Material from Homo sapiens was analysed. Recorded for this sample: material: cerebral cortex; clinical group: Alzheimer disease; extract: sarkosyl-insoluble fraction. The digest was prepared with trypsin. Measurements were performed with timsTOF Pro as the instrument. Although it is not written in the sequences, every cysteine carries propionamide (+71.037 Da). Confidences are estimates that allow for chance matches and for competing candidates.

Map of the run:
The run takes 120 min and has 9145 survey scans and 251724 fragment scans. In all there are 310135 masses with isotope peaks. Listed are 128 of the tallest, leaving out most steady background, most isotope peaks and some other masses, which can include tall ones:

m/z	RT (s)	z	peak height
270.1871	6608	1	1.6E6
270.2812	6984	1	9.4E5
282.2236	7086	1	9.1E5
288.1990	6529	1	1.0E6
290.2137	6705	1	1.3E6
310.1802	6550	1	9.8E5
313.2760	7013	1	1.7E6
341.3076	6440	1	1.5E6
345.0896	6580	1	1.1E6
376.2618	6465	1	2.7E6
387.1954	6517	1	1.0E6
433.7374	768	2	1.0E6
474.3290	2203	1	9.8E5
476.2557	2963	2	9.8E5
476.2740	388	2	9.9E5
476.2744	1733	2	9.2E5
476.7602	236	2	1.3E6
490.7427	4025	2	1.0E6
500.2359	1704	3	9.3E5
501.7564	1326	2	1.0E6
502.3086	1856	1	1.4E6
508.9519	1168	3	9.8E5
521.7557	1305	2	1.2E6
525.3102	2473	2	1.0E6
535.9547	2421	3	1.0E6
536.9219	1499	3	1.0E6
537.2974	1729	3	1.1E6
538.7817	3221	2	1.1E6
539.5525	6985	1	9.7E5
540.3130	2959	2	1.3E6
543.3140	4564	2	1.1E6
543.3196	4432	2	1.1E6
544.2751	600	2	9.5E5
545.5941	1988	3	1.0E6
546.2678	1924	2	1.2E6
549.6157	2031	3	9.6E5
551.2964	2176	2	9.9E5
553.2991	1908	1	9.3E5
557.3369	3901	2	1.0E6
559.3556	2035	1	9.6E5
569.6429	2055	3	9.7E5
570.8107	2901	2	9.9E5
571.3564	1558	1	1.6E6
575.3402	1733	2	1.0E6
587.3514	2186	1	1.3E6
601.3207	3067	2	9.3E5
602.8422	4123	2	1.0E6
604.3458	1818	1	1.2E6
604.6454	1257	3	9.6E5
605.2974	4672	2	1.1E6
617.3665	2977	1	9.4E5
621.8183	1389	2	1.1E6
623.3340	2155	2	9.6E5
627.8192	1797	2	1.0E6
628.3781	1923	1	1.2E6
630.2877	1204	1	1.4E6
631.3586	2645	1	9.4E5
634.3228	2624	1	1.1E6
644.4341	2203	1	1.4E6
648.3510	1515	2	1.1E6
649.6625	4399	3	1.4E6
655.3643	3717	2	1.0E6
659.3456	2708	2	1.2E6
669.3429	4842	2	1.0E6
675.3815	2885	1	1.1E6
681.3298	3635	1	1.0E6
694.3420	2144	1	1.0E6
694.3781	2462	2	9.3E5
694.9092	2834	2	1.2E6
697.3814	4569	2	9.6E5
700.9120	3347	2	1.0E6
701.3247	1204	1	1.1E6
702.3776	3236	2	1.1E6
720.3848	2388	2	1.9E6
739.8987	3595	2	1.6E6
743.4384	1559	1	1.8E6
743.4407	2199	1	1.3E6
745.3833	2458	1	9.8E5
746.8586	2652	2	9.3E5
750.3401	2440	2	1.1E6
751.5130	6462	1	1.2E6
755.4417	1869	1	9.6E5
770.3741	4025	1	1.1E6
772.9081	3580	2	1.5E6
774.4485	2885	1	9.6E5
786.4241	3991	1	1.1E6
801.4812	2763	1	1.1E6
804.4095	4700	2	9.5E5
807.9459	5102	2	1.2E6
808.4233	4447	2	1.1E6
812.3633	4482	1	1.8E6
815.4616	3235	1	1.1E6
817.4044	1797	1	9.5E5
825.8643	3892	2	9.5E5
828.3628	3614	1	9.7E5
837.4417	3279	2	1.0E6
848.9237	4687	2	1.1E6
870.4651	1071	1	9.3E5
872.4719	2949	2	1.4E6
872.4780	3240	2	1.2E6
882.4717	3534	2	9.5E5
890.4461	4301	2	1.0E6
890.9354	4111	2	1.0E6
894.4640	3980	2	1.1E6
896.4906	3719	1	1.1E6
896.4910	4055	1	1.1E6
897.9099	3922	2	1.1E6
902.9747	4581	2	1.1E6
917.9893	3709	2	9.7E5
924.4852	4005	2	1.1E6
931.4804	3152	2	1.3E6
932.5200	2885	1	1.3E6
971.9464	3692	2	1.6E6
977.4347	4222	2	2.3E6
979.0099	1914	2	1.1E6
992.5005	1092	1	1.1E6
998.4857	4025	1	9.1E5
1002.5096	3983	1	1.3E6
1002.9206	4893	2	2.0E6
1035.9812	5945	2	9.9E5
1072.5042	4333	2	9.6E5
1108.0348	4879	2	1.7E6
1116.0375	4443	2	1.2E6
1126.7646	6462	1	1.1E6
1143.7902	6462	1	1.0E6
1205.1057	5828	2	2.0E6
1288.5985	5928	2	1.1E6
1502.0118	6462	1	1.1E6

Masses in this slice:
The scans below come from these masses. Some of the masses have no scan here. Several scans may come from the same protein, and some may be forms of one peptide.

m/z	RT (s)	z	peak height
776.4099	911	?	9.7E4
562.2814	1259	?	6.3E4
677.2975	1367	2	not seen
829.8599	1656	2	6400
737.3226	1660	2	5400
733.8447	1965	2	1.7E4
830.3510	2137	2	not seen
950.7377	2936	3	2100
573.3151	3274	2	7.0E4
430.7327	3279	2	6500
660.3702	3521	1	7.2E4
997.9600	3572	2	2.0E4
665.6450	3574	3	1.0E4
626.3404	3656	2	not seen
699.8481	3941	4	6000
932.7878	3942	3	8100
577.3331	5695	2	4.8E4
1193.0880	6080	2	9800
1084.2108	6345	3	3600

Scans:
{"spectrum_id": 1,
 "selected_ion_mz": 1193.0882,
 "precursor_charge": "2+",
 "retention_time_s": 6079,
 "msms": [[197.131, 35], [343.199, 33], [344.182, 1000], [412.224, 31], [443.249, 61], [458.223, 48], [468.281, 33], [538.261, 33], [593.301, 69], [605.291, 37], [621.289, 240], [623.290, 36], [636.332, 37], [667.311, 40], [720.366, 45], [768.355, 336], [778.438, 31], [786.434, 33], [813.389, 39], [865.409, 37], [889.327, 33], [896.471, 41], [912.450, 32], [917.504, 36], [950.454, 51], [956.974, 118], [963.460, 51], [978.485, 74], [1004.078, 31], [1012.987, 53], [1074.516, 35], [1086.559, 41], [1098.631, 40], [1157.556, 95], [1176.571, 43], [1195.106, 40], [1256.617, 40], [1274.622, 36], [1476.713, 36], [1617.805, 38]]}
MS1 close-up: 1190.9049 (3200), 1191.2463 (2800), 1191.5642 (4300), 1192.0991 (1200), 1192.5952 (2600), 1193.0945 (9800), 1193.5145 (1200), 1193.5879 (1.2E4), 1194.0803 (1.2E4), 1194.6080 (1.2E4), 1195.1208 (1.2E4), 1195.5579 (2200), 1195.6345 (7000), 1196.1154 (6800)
Fragment matches:
y3 344.18
b7 768.36
b6 621.29
b9 978.49
y4 443.25
b5 458.22
y14 1617.81
b8 865.41
internal LQT 343.20
Rank 1: AEVTGYFPLGTWYDLQTVPVE (90%)
From: Lysosomal alpha-glucosidase (GAA, P10253)

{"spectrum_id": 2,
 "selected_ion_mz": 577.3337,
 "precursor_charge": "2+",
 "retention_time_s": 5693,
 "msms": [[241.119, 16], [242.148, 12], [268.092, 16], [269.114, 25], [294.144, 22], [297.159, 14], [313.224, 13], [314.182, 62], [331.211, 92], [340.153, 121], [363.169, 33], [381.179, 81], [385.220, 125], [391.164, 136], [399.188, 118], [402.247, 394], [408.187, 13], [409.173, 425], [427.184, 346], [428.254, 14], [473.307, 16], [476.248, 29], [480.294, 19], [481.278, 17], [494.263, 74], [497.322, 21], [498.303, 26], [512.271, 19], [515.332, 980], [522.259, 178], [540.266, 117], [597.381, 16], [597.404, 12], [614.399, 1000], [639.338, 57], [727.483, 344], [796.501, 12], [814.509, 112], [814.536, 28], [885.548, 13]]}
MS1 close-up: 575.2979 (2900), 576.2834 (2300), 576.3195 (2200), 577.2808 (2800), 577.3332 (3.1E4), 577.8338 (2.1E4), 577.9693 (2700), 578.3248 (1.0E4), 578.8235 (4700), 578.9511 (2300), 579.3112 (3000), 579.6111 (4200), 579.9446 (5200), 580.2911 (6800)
Fragment matches: no ion series assigned
Rank 1: no confident match

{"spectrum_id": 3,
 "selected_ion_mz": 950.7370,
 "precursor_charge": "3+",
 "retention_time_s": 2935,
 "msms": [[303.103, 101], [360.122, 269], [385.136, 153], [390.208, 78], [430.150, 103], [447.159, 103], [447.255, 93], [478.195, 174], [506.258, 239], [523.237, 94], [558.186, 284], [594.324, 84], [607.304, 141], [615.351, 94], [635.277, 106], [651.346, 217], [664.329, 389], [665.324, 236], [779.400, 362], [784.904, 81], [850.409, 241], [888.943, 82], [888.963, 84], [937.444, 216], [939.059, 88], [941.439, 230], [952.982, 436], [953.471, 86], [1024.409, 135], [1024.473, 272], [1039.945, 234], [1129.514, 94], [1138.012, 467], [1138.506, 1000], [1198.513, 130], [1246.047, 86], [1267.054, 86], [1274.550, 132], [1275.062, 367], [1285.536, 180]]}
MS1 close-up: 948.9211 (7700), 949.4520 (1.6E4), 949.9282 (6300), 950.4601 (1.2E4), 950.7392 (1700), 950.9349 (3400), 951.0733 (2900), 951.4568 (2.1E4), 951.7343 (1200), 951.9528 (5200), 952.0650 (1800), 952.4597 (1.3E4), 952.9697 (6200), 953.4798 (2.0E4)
Fragment matches:
y22++ isotope 1138.51
y22++ 1138.01
y7 664.33
y25++ isotope 1275.06
b5-H2O 558.19
y10 1024.47
b3 360.12
y8 850.41
y5 506.26
y20++ 1039.95
y9 937.44
y12 1285.54
y6 607.30
y25++ 1274.55
y11 1198.51
b4 447.16
b2 303.10
y22-NH3++ 1129.51
y24++ 1246.05
Rank 1: (ac)-MEGSEPVAAHQGEEASCSSWGTGSTNK (99%)
From: Ubiquitin-like modifier-activating enzyme 6 (UBA6, A0AVT1)

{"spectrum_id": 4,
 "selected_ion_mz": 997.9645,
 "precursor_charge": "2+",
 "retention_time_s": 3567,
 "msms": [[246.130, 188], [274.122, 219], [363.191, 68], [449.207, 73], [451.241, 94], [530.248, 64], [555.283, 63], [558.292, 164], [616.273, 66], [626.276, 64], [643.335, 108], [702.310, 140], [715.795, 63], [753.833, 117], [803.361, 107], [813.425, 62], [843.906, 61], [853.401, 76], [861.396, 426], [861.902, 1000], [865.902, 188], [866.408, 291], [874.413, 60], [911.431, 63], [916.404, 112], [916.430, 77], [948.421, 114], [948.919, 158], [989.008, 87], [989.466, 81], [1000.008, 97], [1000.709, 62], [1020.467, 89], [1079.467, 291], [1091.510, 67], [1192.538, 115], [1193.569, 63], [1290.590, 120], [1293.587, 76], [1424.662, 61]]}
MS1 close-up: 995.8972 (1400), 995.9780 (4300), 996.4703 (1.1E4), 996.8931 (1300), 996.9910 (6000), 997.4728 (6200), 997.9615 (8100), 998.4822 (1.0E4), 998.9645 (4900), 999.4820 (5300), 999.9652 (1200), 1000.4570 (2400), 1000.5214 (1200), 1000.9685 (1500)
Fragment matches:
y14++ 861.40
y8 1079.47
b2 274.12
a2 246.13
y4 558.29
y15++ isotope 948.92
b6 702.31
y12-NH3++ 753.83
y9 1192.54
y15++ 948.42
y7 916.40
b7 803.36
y10 1293.59
internal PTTET 530.25
Rank 1: VCPTTETIYNDEFYTK (99%)
From: Ubiquitin-like modifier-activating enzyme 6 (UBA6, A0AVT1)

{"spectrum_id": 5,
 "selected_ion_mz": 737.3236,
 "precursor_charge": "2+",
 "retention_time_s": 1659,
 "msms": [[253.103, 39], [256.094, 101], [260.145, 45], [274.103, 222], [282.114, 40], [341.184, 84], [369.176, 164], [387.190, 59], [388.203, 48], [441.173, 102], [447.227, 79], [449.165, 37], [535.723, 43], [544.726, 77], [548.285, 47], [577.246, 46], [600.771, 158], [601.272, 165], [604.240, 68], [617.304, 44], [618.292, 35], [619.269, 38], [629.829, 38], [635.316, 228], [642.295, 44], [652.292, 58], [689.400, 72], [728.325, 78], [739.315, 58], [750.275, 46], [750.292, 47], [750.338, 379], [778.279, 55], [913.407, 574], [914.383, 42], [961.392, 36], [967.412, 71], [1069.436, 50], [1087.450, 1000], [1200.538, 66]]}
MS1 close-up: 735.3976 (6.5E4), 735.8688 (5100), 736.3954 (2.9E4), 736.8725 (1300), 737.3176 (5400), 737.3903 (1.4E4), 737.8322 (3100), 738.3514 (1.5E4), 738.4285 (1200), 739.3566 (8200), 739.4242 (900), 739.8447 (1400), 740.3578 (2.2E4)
Fragment matches:
y8 1087.45
y7 913.41
y6 750.34
y5 635.32
b3 274.10
y9++ isotope 601.27
b4-H2O 369.18
y9++ 600.77
internal DSTH 441.17
b3-H2O 256.09
y9 1200.54
b4 387.19
y8-H2O 1069.44
y4 548.29
y10-H2O++ 642.30
y5-H2O 617.30
y8-NH3++ 535.72
y5-NH3 618.29
Rank 1: DGTICYDSTHYK (99%)
From: Aldo-keto reductase family 1 member A1 (AKR1A1, P14550)

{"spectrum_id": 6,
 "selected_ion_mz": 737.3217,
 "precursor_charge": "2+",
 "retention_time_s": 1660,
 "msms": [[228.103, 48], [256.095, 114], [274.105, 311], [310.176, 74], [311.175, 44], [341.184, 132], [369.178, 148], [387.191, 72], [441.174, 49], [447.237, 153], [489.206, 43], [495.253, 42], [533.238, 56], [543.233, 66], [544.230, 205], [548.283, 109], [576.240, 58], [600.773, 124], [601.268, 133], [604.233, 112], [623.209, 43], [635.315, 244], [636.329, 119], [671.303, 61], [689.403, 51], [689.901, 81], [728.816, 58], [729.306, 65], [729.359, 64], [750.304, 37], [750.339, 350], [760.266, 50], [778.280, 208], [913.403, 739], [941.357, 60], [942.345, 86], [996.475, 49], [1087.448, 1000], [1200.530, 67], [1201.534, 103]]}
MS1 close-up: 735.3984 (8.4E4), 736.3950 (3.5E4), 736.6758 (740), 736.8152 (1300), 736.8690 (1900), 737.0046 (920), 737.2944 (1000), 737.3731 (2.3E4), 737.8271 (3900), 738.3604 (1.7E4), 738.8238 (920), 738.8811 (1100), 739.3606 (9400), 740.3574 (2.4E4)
The same precursor as scan 5 and at about the same time. The peaks in common include that scan's b4, y4, y5, y6, y7, y8, y9 and y9++.
Fragment matches:
y8 1087.45
y7 913.40
y6 750.34
b3 274.11
y5 635.32
y8++ 544.23
y3 447.24
b4-H2O 369.18
y9++ 600.77
b3-H2O 256.10
y4 548.28
y2 310.18
b4 387.19
y9 1200.53
b5-H2O 543.23
y11-NH3++ 671.30
p-NH3++ 728.82
internal DSTH 441.17
internal STHY 489.21
Rank 1: DGTICYDSTHYK (99%)
From: Aldo-keto reductase family 1 member A1 (AKR1A1, P14550)

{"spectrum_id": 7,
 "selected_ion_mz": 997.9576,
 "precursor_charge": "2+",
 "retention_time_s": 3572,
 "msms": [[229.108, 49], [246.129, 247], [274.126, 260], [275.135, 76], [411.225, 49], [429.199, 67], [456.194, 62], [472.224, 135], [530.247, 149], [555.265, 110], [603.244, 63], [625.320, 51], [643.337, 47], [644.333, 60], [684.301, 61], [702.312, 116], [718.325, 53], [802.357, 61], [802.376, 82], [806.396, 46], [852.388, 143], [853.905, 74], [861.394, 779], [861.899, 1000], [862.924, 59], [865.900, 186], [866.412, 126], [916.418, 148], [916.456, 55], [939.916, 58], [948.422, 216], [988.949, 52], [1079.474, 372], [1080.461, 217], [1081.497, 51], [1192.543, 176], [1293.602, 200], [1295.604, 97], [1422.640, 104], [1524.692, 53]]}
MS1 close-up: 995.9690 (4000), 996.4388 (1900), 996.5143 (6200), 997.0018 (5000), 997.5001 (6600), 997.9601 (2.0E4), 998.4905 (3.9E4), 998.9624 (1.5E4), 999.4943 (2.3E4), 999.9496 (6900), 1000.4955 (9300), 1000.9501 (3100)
Same precursor as scan 4 and at about the same time. Recurring here: that scan's b2, b6, y7, y8, y9, y10, y14++ and y15++.
Fragment matches:
y14++ isotope 861.90
y14++ 861.39
y8 1079.47
b2 274.13
a2 246.13
y15++ 948.42
y10 1293.60
y9 1192.54
internal PTTET 530.25
y7 916.42
y14-H2O++ 852.39
b4 472.22
b6 702.31
b5-H2O 555.27
y11 1422.64
internal PTTE 429.20
y6 802.36
b6-H2O 684.30
y15-NH3++ 939.92
b8 916.46
p-H2O++ 988.95
y3 411.23
Rank 1: VCPTTETIYNDEFYTK (99%)
From: Ubiquitin-like modifier-activating enzyme 6 (UBA6, A0AVT1)

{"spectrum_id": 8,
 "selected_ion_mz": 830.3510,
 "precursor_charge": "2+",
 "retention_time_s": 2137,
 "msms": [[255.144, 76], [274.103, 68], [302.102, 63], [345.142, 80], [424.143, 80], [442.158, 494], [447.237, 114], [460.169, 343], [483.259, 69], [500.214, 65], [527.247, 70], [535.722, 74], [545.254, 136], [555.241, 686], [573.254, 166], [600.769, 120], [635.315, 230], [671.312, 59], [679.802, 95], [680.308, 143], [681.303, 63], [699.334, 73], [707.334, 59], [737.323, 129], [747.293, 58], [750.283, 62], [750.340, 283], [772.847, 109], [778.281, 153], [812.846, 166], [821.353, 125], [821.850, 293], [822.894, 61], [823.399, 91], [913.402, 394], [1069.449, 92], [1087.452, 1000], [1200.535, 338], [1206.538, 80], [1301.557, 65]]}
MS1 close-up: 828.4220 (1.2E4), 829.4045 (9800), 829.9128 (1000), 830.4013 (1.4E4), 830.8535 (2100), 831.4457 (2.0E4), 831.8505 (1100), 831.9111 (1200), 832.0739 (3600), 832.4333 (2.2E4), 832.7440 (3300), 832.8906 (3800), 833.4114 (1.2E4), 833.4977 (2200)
Relative to scan 5, this peptide measures about 186.05 Da heavier. Recurring here: that scan's y5, y6, y7, y8, y9 and y9++. Shifted by that mass: that scan's b3 to 460.17 (b5 here), b4 to 573.25 (b6 here).
Fragment matches:
y8 1087.45
b6-H2O 555.24
b5-H2O 442.16
y7 913.40
b5 460.17
y9 1200.54
p-NH3++ 821.85
y6 750.34
y5 635.32
b6 573.25
y11++ isotope 680.31
a6 545.25
y12++ 737.32
p-H2O++ 821.35
y9++ 600.77
y3 447.24
y13++ 772.85
y11++ 679.80
y8-H2O 1069.45
internal ADGT 345.14
y8-NH3++ 535.72
a3 274.10
y10 1301.56
b3 302.10
b7 747.29
Rank 1: N(deam)ADGTICYDSTHYK (99%)
From: Aldo-keto reductase family 1 member A1 (AKR1A1, P14550)

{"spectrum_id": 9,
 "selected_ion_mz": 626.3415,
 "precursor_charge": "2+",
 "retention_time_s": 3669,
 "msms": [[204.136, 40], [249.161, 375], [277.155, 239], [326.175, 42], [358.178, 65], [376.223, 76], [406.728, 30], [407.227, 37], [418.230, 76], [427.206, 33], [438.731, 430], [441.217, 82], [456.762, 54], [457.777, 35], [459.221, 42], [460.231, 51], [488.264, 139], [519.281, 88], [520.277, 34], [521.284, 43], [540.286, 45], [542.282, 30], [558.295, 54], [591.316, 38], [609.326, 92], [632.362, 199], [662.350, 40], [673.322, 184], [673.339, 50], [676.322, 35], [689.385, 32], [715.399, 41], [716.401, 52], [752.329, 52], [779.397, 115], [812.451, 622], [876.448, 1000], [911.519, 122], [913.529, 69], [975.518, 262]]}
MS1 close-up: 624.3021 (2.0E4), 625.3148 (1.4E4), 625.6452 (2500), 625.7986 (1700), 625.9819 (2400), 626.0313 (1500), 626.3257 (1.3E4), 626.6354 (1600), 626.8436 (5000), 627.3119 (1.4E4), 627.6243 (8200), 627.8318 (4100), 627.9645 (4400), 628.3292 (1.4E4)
Fragment matches:
y8 876.45
y8-CH4SO 812.45
y8++ 438.73
a2 249.16
y9 975.52
b2 277.16
y6 632.36
internal PM(ox)LTVD 673.32
y9++ 488.26
y9-CH4SO 911.52
y7 779.40
y5 519.28
b3 376.22
y4 418.23
internal PM(ox)L 358.18
internal PM(ox)LTV 558.30
y7-CH4SO 715.40
y2 204.14
y8-CH4SO++ 406.73
Rank 1: YIVPM(ox)LTVDGK (99%)
From: Aldo-keto reductase family 1 member A1 (AKR1A1, P14550)

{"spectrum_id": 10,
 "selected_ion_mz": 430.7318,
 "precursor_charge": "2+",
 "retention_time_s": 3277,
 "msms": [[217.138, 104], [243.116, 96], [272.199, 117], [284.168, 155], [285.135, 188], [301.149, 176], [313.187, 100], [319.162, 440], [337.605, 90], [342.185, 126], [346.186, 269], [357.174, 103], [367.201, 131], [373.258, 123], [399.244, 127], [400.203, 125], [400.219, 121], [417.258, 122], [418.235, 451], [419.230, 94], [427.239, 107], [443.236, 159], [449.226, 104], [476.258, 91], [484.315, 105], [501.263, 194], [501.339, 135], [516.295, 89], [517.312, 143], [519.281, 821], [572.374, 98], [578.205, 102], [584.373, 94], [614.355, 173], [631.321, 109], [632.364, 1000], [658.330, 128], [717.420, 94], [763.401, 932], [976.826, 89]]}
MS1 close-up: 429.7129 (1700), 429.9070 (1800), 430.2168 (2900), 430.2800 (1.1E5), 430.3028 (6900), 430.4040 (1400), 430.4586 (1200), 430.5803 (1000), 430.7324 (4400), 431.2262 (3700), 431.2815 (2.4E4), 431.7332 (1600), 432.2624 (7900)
Compared with scan 9, the neutral mass is about 391.22 Da lighter. Shared peaks include scan 9's y4, y5 and y6.
Fragment matches:
y6 632.36
y7 763.40
y5 519.28
y4 418.24
y3 319.16
y5-H2O 501.26
y3-H2O 301.15
y6-H2O 614.36
b4 443.24
b3 342.19
y4-H2O 400.22
Rank 1: PMLTVDGK (99%)
From: Aldo-keto reductase family 1 member A1 (AKR1A1, P14550)

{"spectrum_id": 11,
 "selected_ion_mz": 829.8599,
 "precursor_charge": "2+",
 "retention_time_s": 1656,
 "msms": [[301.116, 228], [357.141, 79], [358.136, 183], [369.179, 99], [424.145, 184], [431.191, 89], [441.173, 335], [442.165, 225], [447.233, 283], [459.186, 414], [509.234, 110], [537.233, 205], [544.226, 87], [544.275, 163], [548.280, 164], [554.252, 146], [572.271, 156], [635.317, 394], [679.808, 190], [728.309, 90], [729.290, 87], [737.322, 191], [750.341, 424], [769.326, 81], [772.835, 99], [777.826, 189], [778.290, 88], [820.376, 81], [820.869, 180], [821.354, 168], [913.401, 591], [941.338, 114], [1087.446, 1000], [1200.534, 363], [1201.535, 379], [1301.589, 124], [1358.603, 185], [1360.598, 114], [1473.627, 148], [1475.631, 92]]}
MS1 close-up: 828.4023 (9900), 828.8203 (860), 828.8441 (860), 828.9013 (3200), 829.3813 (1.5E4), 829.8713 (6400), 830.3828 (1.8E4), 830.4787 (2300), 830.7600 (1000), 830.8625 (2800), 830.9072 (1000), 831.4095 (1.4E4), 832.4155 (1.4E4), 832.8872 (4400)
Compared with scan 8, this peptide measures about 0.98 Da lighter. The peaks in common include that scan's y5, y6, y7, y8, y9, y11++, y12++ and y13++. Moved by the same mass: that scan's b3 to 301.12, b5 to 459.19, b6 to 572.27.
Fragment matches:
y8 1087.45
y7 913.40
y6 750.34
b5 459.19
y5 635.32
y9 isotope 1201.54
y9 1200.53
b5-H2O 441.17
y3 447.23
b3 301.12
b5-NH3 442.17
y12++ 737.32
y11++ 679.81
y11 1358.60
b4 358.14
p-H2O++ 820.87
p-NH3++ 821.35
y4 548.28
a6 544.28
b6 572.27
y12 1473.63
b6-H2O 554.25
y10 1301.59
y13++ 772.84
b7-H2O 728.31
a5 431.19
y8++ 544.23
b7-NH3 729.29
Rank 1: NADGTICYDSTHYK (99%)
From: Aldo-keto reductase family 1 member A1 (AKR1A1, P14550)

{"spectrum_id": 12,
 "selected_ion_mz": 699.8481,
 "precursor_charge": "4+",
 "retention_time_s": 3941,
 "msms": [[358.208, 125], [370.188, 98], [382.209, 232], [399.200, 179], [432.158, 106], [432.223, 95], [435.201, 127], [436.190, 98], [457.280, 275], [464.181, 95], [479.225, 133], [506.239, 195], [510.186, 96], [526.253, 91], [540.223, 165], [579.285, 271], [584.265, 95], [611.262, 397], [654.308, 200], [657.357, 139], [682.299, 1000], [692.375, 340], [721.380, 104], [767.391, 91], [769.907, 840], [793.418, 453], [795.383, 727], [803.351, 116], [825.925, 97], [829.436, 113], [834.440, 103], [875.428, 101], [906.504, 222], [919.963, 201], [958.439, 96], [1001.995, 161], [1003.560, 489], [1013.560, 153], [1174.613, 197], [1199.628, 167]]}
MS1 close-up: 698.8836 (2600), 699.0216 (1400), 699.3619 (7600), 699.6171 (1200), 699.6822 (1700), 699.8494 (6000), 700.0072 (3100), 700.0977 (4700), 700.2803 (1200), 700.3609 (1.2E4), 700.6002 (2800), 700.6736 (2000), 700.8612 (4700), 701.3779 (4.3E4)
Fragment matches:
b6 682.30
y15++ 769.91
b7 795.38
b5 611.26
y5 457.28
y18++ 919.96
a6 654.31
y12 1199.63
b4 540.22
y10 1013.56
y4 358.21
y8 829.44
internal DCAA 432.16
y14++ 721.38
y16-NH3++ 825.93
b8 958.44
internal YGNE 464.18
internal PEIGE 526.25
a7 767.39
Rank 1: HIDCAAIYGNEPEIGEALKEDVGPGK (99%)
From: Aldo-keto reductase family 1 member A1 (AKR1A1, P14550)

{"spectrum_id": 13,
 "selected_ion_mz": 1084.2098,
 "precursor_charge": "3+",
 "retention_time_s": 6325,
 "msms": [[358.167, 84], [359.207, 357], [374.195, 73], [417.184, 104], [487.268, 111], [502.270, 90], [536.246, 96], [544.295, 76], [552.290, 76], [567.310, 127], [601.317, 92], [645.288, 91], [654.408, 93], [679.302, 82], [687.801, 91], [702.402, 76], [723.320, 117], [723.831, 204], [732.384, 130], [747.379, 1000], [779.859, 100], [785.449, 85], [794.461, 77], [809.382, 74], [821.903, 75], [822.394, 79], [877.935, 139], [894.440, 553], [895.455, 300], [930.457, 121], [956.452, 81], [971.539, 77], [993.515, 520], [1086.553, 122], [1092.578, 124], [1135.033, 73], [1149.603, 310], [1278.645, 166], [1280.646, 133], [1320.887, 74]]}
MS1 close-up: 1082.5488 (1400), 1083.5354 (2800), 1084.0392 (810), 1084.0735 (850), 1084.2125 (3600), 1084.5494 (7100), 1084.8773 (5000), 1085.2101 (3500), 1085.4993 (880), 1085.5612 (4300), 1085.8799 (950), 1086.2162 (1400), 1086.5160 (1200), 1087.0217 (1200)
Fragment matches: no ion series assigned
Rank 1: unassigned

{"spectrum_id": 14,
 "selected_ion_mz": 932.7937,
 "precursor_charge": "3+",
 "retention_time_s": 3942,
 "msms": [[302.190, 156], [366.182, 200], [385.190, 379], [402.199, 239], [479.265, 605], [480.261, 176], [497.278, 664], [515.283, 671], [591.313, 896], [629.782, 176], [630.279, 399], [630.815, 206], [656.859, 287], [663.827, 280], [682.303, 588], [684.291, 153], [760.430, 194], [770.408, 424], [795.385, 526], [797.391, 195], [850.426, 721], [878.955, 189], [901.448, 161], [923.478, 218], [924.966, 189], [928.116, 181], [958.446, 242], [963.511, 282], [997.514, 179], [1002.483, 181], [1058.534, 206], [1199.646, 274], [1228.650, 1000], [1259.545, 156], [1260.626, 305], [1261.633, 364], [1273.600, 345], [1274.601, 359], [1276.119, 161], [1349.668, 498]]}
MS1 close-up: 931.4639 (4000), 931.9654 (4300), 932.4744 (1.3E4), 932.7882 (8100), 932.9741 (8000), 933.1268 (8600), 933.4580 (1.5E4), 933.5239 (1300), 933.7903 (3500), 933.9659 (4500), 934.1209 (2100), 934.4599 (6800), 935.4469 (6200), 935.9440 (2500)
The same neutral mass as scan 12, in a different charge state and at about the same time. The peaks in common include scan 12's b6, b7, b8 and y12.
Fragment matches:
y12-H2O++ 591.31
b6 682.30
b7 795.39
y24++ 1273.60
y13++ 656.86
y12 1199.65
b8 958.45
b3 366.18
b11++ 629.78
Rank 1: HIDCAAIYGNEPEIGEALKEDVGPGK (90%)
From: Aldo-keto reductase family 1 member A1 (AKR1A1, P14550)

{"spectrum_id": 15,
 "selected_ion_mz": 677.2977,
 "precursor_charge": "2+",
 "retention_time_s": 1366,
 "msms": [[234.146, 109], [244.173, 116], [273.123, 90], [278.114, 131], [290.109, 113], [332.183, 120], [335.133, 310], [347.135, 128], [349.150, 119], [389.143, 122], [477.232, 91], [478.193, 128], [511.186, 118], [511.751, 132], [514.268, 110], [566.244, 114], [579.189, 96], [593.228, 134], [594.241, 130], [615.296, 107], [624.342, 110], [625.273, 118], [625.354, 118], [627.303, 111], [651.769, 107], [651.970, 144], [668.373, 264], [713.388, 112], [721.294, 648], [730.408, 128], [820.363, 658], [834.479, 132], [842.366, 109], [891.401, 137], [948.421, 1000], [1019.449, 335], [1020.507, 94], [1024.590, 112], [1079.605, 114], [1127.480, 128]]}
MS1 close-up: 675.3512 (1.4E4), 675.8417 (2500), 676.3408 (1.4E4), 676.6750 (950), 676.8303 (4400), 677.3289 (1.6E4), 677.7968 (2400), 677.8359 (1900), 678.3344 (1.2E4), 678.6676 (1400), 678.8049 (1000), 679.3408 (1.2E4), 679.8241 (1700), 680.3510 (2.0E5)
Fragment matches:
y8 948.42
y6 820.36
y5 721.29
y9 1019.45
b3 335.13
y7 891.40
y4 593.23
internal NY 278.11
b4-NH3 389.14
internal NYA 349.15
b7-H2O 615.30
Rank 1: GNYAGAVQDCER (99%)
From: Small glutamine-rich tetratricopeptide repeat-containing protein alpha (SGTA, O43765)

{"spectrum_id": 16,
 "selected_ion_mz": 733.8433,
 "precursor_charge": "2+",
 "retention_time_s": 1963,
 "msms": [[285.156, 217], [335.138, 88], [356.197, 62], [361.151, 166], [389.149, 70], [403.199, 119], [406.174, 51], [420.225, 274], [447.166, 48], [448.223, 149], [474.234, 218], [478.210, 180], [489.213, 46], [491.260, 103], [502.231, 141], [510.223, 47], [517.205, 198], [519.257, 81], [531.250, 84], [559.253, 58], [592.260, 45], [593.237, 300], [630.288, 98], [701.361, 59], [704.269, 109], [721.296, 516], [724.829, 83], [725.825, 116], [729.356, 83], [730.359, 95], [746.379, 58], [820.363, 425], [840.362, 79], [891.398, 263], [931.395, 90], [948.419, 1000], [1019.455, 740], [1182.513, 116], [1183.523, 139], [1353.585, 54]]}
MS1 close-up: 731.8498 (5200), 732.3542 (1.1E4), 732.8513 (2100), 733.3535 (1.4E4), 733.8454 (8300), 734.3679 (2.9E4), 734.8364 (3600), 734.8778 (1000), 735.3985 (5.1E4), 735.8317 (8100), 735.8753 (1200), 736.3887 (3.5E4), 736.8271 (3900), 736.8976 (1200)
Relative to scan 15, the neutral mass is about 113.09 Da heavier. The peaks in common include scan 15's y4, y5, y6, y7, y8 and y9. Shifted by that mass: scan 15's b3 to 448.22 (b4 here).
Fragment matches:
y8 948.42
y9 1019.46
y5 721.30
y6 820.36
y4 593.24
a4 420.23
y7 891.40
b3 285.16
internal VQDC 517.21
y3 478.21
b4 448.22
b5-NH3 502.23
y10 isotope 1183.52
y10 1182.51
y5-NH3 704.27
a5 491.26
b7-NH3 630.29
y8-NH3 931.40
b8-NH3 729.36
p-H2O++ 724.83
b5 519.26
b6-NH3 559.25
b8 746.38
y12 1353.59
internal GNYA 406.17
y9++ 510.22
Rank 1: LGNYAGAVQDCER (99%)
From: Small glutamine-rich tetratricopeptide repeat-containing protein alpha (SGTA, O43765)

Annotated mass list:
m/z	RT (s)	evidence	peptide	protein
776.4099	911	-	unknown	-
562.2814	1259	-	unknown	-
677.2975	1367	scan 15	GNYAGAVQDCER	SGTA
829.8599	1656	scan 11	NADGTICYDSTHYK	AKR1A1
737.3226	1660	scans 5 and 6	DGTICYDSTHYK	AKR1A1
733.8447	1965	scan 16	LGNYAGAVQDCER	SGTA
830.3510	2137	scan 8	N(deam)ADGTICYDSTHYK	AKR1A1
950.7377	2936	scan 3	(ac)-MEGSEPVAAHQGEEASCSSWGTGSTNK	UBA6
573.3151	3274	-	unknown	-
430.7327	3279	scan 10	PMLTVDGK	AKR1A1
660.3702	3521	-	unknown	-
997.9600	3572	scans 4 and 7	VCPTTETIYNDEFYTK	UBA6
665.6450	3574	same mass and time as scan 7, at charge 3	VCPTTETIYNDEFYTK	UBA6
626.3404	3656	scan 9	YIVPM(ox)LTVDGK	AKR1A1
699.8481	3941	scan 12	HIDCAAIYGNEPEIGEALKEDVGPGK	AKR1A1
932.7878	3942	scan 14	HIDCAAIYGNEPEIGEALKEDVGPGK	AKR1A1
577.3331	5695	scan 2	unknown	-
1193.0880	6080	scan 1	AEVTGYFPLGTWYDLQTVPVE	GAA
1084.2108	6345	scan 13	unknown	-

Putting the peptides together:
- Scans 3, 4 and 7: 2 peptides of Ubiquitin-like modifier-activating enzyme 6 (UBA6, A0AVT1). These scans cover residues 1-27 and 545-560 of its 1052 residues.
- Scans 5, 6, 8, 9, 10, 11, 12 and 14: 5 peptides of Aldo-keto reductase family 1 member A1 (AKR1A1, P14550). These scans cover residues 43-68, 128-141 and 298-308 of its 325 residues.
- Scans 15 and 16: 2 peptides of Small glutamine-rich tetratricopeptide repeat-containing protein alpha (SGTA, O43765). These scans cover residues 138-150 of its 313 residues.